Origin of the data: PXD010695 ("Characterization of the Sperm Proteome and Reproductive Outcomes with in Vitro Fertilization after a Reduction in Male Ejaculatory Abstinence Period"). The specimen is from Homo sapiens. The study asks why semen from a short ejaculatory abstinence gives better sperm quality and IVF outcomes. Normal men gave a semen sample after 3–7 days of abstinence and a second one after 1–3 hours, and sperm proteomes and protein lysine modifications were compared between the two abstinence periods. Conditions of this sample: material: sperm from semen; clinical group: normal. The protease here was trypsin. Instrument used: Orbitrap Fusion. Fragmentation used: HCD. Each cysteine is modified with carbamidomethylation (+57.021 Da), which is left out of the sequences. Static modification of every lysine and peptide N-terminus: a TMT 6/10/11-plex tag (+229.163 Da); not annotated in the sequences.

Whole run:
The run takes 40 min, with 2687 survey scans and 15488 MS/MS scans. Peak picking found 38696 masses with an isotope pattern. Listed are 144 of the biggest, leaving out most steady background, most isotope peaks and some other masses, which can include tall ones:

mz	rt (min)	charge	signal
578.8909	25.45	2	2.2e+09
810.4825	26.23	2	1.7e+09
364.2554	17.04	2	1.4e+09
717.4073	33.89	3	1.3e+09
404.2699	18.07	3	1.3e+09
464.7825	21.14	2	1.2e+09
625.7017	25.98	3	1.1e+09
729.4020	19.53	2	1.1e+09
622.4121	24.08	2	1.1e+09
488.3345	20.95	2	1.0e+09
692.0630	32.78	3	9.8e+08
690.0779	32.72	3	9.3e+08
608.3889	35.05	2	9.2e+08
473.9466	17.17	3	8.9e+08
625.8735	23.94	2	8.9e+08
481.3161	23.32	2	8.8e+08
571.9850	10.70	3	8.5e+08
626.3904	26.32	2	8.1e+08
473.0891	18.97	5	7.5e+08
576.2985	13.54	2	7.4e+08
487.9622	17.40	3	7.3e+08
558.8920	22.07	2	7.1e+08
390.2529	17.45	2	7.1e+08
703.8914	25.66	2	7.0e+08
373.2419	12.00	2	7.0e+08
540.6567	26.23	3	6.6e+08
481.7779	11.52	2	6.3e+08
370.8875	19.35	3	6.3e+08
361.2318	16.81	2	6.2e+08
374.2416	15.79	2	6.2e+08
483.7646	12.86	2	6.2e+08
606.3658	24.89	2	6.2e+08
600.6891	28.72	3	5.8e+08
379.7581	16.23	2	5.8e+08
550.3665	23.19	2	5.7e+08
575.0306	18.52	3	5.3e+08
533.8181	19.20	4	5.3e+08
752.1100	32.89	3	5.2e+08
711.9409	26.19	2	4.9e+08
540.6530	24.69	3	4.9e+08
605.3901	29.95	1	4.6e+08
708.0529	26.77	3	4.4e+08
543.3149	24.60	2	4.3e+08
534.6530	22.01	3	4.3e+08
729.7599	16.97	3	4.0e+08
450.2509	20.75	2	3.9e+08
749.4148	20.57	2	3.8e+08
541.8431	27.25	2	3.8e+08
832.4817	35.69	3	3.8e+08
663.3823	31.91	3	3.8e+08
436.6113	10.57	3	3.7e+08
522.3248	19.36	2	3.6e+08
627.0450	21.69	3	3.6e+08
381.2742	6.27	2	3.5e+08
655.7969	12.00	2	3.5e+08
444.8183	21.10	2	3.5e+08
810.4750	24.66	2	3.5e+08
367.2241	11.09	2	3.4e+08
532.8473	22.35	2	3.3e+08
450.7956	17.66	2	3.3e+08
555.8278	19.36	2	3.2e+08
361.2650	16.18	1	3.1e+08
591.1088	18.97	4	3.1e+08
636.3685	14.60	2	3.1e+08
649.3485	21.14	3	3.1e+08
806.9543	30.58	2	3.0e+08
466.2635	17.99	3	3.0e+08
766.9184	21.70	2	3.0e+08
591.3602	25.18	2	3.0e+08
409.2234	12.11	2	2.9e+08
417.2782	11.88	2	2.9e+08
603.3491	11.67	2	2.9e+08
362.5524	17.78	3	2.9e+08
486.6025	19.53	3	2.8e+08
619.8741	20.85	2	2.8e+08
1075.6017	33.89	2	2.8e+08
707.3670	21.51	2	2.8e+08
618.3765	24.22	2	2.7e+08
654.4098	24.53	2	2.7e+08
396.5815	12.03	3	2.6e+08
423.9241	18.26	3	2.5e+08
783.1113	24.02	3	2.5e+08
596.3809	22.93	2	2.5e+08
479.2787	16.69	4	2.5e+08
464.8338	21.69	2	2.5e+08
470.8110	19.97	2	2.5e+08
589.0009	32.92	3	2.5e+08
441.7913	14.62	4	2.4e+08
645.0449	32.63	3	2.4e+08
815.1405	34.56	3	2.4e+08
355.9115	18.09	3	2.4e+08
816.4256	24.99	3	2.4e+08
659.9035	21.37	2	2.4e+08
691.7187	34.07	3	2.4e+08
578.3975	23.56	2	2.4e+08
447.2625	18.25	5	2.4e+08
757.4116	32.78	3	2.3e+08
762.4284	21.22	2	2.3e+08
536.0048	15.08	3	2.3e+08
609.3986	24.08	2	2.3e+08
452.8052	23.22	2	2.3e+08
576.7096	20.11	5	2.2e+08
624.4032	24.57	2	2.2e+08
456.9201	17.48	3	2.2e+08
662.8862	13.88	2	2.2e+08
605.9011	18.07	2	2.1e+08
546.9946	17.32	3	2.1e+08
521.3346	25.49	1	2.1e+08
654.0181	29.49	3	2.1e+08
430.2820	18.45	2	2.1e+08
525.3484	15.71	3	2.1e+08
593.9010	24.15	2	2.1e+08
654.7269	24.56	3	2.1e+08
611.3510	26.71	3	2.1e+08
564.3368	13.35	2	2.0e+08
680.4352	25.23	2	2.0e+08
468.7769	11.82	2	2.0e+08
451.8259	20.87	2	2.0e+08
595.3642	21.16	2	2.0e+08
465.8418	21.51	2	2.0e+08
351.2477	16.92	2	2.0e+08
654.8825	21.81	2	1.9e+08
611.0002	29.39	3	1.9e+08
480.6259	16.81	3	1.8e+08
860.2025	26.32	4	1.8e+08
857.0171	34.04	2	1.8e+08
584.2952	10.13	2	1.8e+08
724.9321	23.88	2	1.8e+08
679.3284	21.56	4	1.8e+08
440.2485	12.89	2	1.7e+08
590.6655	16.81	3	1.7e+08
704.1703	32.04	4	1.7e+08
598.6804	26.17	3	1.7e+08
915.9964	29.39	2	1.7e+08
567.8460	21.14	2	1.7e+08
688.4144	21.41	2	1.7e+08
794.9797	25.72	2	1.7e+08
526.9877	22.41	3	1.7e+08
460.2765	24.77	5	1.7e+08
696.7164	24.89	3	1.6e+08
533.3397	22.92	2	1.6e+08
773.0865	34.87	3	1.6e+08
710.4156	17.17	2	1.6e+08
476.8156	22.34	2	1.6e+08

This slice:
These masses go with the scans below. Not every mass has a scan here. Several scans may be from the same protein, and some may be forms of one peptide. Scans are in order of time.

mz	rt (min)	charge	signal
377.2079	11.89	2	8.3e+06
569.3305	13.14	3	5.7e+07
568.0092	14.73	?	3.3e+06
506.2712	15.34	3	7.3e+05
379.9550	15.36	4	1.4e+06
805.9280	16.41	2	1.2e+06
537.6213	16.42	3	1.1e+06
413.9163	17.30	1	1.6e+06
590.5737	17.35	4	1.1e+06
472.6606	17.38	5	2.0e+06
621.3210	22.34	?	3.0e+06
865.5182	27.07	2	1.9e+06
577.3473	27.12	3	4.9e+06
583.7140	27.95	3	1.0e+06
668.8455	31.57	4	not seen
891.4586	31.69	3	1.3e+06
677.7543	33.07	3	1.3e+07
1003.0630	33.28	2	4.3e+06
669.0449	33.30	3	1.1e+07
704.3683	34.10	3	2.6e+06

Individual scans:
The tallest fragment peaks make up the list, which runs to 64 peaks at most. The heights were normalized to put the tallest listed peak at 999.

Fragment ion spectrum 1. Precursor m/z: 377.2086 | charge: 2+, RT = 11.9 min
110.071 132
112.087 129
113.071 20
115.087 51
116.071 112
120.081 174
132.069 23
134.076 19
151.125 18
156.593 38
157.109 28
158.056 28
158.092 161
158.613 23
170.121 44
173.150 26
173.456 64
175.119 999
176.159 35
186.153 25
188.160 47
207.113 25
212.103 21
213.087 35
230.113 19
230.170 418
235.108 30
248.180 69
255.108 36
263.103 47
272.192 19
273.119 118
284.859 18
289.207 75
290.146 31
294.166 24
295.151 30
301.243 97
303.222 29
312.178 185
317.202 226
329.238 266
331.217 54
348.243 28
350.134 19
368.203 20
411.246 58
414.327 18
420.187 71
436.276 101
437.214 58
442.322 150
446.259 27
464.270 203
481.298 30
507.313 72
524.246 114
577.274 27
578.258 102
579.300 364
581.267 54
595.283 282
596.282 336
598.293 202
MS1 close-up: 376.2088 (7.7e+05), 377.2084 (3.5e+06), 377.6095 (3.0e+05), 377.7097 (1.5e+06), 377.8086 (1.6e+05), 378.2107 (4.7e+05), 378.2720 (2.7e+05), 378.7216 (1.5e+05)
Sequence: no peptide assigned

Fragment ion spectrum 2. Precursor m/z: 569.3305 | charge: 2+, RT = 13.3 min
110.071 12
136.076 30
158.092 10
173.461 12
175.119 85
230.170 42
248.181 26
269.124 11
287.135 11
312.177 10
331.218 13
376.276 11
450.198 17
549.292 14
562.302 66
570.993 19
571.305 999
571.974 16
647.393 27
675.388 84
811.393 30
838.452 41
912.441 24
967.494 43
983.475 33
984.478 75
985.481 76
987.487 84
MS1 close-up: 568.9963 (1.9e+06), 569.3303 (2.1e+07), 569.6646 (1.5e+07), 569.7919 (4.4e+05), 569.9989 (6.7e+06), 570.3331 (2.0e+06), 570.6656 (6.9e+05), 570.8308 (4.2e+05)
Sequence: no reliable match

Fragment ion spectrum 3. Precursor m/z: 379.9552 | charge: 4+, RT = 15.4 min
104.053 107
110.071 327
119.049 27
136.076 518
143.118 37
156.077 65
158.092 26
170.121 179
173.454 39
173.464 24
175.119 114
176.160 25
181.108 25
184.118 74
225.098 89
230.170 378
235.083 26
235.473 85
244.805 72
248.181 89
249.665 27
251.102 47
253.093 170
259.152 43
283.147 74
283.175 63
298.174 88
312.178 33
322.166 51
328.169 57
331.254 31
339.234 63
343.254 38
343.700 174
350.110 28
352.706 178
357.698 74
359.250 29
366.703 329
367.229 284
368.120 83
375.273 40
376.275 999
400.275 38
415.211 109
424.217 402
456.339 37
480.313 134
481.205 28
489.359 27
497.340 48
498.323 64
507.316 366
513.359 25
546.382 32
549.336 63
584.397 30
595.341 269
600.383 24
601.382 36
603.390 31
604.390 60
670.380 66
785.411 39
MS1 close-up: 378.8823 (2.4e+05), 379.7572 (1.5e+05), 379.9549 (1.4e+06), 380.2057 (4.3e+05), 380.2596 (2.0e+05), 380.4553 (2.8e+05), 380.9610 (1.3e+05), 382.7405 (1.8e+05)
Sequence: HLN[+0.9840]HDYMK
How sure: near certain, 99%
Source protein: Protein Niban 1 (NIBAN1, Q9BZQ8)
Annotation: imm(M) = 104.053 | imm(H) = 110.071 | imm(Y) = 136.076 | b1++ = 184.118 | int. N[+0.9840]H-CO = 225.098 | intact tag = 230.170 | b4+++ = 244.805 | int. N[+0.9840]H = 253.093 | b5+++ = 283.147 | b3++ = 298.174 | a1+ = 339.234 | b4-H2O++ = 357.698 | y1-NH3+ = 359.250 | b4++ = 366.703 | b1+ = 367.229 | int. N[+0.9840]HD = 368.120 | y1+ = 376.275 | b5-H2O++ = 415.211 | b5++ = 424.217 | b2+ = 480.313 | int. LN[+0.9840]HD = 481.205 | y2+ = 507.316 | b3+ = 595.341 | y3+ = 670.380 | y4+ = 785.411

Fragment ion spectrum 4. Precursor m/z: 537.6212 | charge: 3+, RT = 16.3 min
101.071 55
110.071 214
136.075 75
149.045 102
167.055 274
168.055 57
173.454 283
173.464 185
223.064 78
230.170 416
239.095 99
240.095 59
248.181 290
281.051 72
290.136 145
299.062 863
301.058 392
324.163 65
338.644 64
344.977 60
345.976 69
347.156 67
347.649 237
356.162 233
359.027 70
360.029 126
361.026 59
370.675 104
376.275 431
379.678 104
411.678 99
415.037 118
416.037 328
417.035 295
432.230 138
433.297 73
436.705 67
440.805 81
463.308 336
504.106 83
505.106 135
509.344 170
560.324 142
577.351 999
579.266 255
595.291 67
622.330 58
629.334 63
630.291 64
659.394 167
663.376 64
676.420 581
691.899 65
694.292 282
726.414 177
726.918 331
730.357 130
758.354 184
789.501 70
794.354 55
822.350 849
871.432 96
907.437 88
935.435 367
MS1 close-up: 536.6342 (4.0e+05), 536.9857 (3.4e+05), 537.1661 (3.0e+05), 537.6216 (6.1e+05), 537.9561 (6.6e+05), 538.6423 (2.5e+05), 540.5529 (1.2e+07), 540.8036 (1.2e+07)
Sequence: SDM[+15.9949]DQIVNSK
How sure: near certain, 99%
Source protein: Protein Niban 1 (NIBAN1, Q9BZQ8)
Annotation: imm(Q) = 101.071 | intact tag = 230.170 | y1+ = 376.275 | b2+ = 432.230 | y2+ = 463.308 | y3-NH3+ = 560.324 | y3+ = 577.351 | b3+ = 579.266 | b4-CH4SO+ = 630.291 | y4-NH3+ = 659.394 | y4+ = 676.420 | b4+ = 694.292 | b5-CH4SO+ = 758.354 | y5+ = 789.501 | a5+ = 794.354 | b5+ = 822.350 | b6-CH4SO+ = 871.432 | a6+ = 907.437 | b6+ = 935.435

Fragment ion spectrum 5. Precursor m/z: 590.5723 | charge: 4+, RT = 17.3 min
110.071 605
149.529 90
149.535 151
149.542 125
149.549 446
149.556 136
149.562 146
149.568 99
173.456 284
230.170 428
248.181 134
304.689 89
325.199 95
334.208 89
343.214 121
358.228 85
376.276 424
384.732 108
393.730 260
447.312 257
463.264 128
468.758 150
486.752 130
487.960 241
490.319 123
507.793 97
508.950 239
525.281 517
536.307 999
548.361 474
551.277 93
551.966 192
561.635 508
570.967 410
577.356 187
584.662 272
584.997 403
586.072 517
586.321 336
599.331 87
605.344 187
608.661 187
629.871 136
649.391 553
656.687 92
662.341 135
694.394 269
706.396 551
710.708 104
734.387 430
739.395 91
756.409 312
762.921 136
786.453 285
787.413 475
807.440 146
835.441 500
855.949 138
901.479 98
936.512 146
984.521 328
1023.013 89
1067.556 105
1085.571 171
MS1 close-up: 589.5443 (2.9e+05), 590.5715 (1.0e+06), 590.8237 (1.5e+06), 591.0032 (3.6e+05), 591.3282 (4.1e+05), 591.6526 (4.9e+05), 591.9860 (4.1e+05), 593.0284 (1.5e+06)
Sequence: YALEEHEKDHLCK
How sure: near certain, 99%
Source protein: Protein unc-13 homolog B (UNC13B, O14795)
Annotation: imm(H) = 110.071 | intact tag = 230.170 | y3++ = 325.199 | y1+ = 376.276 | y4++ = 393.730 | y7+++ = 463.264 | b6++ = 486.752 | y8+++ = 508.950 | b9+++ = 525.281 | y2+ = 536.307 | b7++ = 551.277 | y9+++ = 551.966 | b10+++ = 570.967 | b3+ = 577.356 | parent-H2O++++ = 586.072 | parent-NH3++++ = 586.321 | b11+++ = 608.661 | y6++ = 629.871 | y3+ = 649.391 | y7++ = 694.394 | b4+ = 706.396 | int. HEKD = 739.395 | y8++ = 762.921 | y4+ = 786.453 | b9++ = 787.413 | a5+ = 807.440 | b5+ = 835.441 | b10++ = 855.949 | y5+ = 901.479
Likely interfering peptide: QSPVDIDTHTAK, 3+, precursor 590.67. Ions: y2+ = 447.312 | y3+ = 548.361 | b5+ = 756.409 | b7+ = 984.521 | b8+ = 1085.571

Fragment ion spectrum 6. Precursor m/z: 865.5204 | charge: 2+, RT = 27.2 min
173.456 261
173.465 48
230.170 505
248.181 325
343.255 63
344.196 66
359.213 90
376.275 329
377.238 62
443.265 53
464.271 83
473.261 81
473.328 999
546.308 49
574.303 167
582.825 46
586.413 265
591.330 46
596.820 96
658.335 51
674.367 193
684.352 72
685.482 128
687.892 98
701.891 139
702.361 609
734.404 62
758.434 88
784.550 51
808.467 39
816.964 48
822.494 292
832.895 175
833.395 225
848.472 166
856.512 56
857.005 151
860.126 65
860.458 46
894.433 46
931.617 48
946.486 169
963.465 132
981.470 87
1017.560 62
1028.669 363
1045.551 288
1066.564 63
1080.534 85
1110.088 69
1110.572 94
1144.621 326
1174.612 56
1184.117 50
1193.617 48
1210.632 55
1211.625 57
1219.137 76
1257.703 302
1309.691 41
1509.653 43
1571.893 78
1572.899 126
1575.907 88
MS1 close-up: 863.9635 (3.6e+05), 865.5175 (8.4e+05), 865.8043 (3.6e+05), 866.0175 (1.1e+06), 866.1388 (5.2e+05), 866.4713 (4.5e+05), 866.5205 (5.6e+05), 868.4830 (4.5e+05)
Sequence: ENTQPFVVLPK
How sure: near certain, 99%
Source protein: Protein Niban 1 (NIBAN1, Q9BZQ8)
Annotation: intact tag = 230.170 | int. PFV = 344.196 | b1+ = 359.213 | y1+ = 376.275 | int. PFVV = 443.265 | y2+ = 473.328 | a3+ = 546.308 | b3+ = 574.303 | y3+ = 586.413 | a4+ = 674.367 | b4-H2O+ = 684.352 | y4+ = 685.482 | b4+ = 702.361 | y5+ = 784.550 | parent-H2O++ = 856.512 | parent-NH3++ = 857.005 | y6+ = 931.617 | b6+ = 946.486 | a7+ = 1017.560 | y7+ = 1028.669 | b7+ = 1045.551 | b8+ = 1144.621 | b9+ = 1257.703

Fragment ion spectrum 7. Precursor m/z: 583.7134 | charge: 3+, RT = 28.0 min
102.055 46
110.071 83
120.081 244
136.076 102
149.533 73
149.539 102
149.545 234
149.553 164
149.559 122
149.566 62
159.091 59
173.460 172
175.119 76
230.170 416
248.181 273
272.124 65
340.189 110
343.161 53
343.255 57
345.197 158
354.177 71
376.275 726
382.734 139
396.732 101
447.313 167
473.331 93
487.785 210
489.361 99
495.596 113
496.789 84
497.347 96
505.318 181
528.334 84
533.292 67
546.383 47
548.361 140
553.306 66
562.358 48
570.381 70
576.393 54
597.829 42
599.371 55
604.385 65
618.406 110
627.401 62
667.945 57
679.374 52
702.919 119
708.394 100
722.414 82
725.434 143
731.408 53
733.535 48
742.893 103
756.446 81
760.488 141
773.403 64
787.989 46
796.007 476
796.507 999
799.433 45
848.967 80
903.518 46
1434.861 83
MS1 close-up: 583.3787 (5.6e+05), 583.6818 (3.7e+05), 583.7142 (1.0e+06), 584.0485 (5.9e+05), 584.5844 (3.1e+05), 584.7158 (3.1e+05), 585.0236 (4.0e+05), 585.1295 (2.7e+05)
Sequence: GQLVEFLKK
How sure: near certain, 99%
Source protein: Cyclin-G-associated kinase (GAK, O14976)
Annotation: imm(E) = 102.055 | imm(F) = 120.081 | intact tag = 230.170 | y1+ = 376.275 | y4++ = 497.347 | b3+ = 528.334 | b4+ = 627.401 | y7++ = 667.945 | y2+ = 733.535 | b5+ = 756.446 | b6+ = 903.518

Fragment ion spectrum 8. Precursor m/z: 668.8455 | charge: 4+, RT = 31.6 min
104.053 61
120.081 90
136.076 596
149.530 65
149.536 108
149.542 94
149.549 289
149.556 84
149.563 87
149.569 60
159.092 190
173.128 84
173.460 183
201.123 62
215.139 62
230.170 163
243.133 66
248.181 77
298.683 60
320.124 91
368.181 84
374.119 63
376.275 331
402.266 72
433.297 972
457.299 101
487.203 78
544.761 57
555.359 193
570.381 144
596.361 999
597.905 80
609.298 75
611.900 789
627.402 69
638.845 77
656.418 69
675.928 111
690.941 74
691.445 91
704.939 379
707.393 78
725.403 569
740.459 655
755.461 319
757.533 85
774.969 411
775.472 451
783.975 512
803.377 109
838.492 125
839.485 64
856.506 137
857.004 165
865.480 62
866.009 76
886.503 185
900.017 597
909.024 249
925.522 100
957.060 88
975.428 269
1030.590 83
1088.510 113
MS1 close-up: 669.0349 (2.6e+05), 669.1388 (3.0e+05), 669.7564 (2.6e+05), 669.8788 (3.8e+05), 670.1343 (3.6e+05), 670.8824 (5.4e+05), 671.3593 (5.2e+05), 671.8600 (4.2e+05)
Sequence: QVLGQMVIDEELLGDGHSYSPR
How sure: very likely, 90%
Source protein: Proteasome subunit beta type-4 (PSMB4, P28070)
Annotation: imm(M) = 104.053 | imm(Y) = 136.076 | intact tag = 230.170 | b2+ = 457.299 | y10++ = 544.761 | b3+ = 570.381 | y5+ = 609.298 | b4+ = 627.402 | b5+ = 755.461 | y7+ = 803.377 | b6+ = 886.503 | y9+ = 975.428 | y10+ = 1088.510

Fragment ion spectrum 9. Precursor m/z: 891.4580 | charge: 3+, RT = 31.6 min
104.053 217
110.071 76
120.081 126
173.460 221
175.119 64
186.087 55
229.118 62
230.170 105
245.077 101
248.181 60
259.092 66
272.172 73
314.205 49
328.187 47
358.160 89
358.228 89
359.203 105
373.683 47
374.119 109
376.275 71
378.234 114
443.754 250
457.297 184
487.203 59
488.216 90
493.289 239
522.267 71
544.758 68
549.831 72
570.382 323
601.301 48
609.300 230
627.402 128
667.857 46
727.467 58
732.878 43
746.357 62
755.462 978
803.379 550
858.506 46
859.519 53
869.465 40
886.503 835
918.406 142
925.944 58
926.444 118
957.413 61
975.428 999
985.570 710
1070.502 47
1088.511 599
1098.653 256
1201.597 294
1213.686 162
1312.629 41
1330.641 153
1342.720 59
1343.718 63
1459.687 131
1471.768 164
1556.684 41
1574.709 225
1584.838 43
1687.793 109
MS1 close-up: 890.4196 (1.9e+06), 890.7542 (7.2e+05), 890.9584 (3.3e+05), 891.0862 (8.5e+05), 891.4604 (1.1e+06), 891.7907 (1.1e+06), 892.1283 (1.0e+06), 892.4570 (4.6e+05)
The same neutral mass as scan 8, in a different charge state and at about the same time. Recurring here: that scan's b4+, b5+, b6+, y5+, y7+, y9+, y10+ and y10++.
Sequence: QVLGQMVIDEELLGDGHSYSPR
How sure: near certain, 99%
Source protein: Proteasome subunit beta type-4 (PSMB4, P28070)
Annotation: imm(M) = 104.053 | imm(H) = 110.071 | y1+ = 175.119 | int. GQ = 186.087 | int. ID = 229.118 | intact tag = 230.170 | int. DE = 245.077 | int. EE = 259.092 | y2+ = 272.172 | int. VID = 328.187 | int. IDE = 358.160 | b1+ = 358.228 | y3+ = 359.203 | y6++ = 373.683 | int. DEE = 374.119 | b2+ = 457.297 | int. IDEE = 487.203 | y9++ = 488.216 | y4+ = 522.267 | y10++ = 544.758 | b3+ = 570.382 | y11++ = 601.301 | y5+ = 609.300 | b4+ = 627.402 | a5+ = 727.467 | y6+ = 746.357 | b5+ = 755.462 | y7+ = 803.379 | a6+ = 858.506 | b6+ = 886.503 | y8+ = 918.406 | y9-H2O+ = 957.413 | y9+ = 975.428 | b7+ = 985.570 | y10-H2O+ = 1070.502 | y10+ = 1088.511 | b8+ = 1098.653 | y11+ = 1201.597 | b9+ = 1213.686 | y12-H2O+ = 1312.629 | y12+ = 1330.641 | b10+ = 1342.720 | b10+ isotope = 1343.718 | y13+ = 1459.687 | b11+ = 1471.768 | y14-H2O+ = 1556.684 | y14+ = 1574.709 | b12+ = 1584.838 | y15+ = 1687.793

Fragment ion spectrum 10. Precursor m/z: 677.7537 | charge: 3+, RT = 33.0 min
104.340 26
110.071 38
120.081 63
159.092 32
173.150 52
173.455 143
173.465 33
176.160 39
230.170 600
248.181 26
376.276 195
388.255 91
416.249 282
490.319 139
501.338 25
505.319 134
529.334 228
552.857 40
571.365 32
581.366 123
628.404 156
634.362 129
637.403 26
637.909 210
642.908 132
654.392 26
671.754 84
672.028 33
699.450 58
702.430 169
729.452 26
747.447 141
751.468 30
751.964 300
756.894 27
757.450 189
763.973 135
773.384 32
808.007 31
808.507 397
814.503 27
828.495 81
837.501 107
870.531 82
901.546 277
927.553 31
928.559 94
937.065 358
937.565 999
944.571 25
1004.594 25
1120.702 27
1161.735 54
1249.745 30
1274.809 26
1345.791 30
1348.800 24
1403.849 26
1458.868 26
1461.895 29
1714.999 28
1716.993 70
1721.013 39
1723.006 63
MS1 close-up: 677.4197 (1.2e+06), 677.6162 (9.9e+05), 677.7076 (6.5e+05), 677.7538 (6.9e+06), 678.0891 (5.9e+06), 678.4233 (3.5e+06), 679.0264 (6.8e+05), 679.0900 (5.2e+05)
Sequence: WLVELGKLEEK
How sure: near certain, 99%
Source protein: Schlafen-like protein 1 (SLFNL1, Q499Z3)
Annotation: imm(W) = 159.092 | intact tag = 230.170 | y1+ = 376.276 | a1+ = 388.255 | b1+ = 416.249 | a2+ = 501.338 | y2+ = 505.319 | b2+ = 529.334 | y5++ = 552.857 | y6++ = 581.366 | b3+ = 628.404 | y3+ = 634.362 | y7++ = 637.909 | b7++ = 642.908 | parent-H2O+++ = 671.754 | b8++ = 699.450 | y8++ = 702.430 | a4+ = 729.452 | y4+ = 747.447 | y9++ = 751.964 | b4+ = 757.450 | b9++ = 763.973 | y10++ = 808.507 | b10++ = 828.495 | b5+ = 870.531 | b6+ = 927.553 | y6+ = 1161.735 | y7+ = 1274.809 | y8+ = 1403.849

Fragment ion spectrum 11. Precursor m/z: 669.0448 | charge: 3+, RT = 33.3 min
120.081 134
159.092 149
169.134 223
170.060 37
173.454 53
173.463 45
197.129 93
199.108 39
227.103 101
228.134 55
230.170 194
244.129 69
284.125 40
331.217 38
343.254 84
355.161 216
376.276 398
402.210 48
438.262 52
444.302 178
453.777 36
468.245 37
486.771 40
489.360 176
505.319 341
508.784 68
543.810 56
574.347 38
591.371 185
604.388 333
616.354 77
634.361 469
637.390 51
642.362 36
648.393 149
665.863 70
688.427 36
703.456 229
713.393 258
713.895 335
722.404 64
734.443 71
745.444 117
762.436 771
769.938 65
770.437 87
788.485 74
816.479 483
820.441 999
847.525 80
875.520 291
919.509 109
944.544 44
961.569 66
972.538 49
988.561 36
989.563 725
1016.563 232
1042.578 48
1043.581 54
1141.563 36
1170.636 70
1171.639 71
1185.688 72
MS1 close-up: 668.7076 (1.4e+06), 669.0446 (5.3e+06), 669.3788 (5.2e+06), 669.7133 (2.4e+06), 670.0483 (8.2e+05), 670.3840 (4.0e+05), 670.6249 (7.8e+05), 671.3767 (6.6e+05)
Sequence: TIFGNLNPVWEEK
How sure: near certain, 99%
Source protein: Protein unc-13 homolog B (UNC13B, O14795)
Annotation: imm(F) = 120.081 | imm(W) = 159.092 | int. PV-CO = 169.134 | int. PV = 197.129 | int. NL = 228.134 | intact tag = 230.170 | b1+ = 331.217 | y1+ = 376.276 | y4-NH3++ = 402.210 | b2+ = 444.302 | y2+ = 505.319 | y6++ = 508.784 | b3+ = 591.371 | y3-H2O+ = 616.354 | y3+ = 634.361 | b4+ = 648.393 | a5+ = 734.443 | b5+ = 762.436 | y4+ = 820.441 | a6+ = 847.525 | b6+ = 875.520 | y5+ = 919.509 | a7+ = 961.569 | b7-NH3+ = 972.538 | b7+ = 989.563 | y6+ = 1016.563 | b9+ = 1185.688

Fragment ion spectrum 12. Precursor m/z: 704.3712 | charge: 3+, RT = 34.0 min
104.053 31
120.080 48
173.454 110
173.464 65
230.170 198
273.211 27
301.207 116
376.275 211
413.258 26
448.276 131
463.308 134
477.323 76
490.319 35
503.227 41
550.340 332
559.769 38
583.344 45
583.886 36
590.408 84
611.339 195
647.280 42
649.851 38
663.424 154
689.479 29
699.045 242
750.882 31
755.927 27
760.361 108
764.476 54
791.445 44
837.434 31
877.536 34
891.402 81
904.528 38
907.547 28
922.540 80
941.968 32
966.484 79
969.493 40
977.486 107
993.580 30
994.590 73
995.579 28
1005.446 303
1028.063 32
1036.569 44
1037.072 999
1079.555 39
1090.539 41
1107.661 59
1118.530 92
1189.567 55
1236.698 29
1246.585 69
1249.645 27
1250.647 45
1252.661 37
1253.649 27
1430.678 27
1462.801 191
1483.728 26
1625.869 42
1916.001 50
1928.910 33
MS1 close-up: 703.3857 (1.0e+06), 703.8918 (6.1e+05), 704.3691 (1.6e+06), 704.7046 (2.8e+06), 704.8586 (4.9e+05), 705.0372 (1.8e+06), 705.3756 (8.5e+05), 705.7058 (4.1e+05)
Sequence: unknown

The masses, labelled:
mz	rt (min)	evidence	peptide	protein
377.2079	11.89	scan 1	unlabelled	-
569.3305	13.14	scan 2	unlabelled	-
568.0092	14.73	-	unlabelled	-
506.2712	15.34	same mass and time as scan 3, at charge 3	HLN[+0.9840]HDYMK	NIBAN1
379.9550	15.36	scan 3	HLN[+0.9840]HDYMK	NIBAN1
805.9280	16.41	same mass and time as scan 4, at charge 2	SDM[+15.9949]DQIVNSK	NIBAN1
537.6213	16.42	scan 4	SDM[+15.9949]DQIVNSK	NIBAN1
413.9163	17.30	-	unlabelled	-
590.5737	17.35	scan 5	YALEEHEKDHLCK	UNC13B
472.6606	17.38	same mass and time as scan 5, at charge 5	YALEEHEKDHLCK	UNC13B
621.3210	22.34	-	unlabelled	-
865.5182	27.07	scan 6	ENTQPFVVLPK	NIBAN1
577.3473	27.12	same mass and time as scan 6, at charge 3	ENTQPFVVLPK	NIBAN1
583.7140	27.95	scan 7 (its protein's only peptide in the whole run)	GQLVEFLKK	GAK (rests on one peptide)
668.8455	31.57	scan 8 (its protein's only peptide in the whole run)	QVLGQMVIDEELLGDGHSYSPR	PSMB4 (rests on one peptide)
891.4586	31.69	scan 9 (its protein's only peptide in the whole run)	QVLGQMVIDEELLGDGHSYSPR	PSMB4 (rests on one peptide)
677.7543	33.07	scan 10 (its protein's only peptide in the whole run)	WLVELGKLEEK	SLFNL1 (rests on one peptide)
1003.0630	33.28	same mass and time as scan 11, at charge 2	TIFGNLNPVWEEK	UNC13B
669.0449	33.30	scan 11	TIFGNLNPVWEEK	UNC13B
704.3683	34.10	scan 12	unlabelled	-

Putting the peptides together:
- Scans 3, 4 and 6: 3 peptides of Protein Niban 1 (NIBAN1, Q9BZQ8). These scans cover residues 150-160, 197-204 and 311-320 of its 928 residues.
- Scans 5 and 11: 2 peptides of Protein unc-13 homolog B (UNC13B, O14795). These scans cover residues 638-650 and 1017-1029 of its 1591 residues.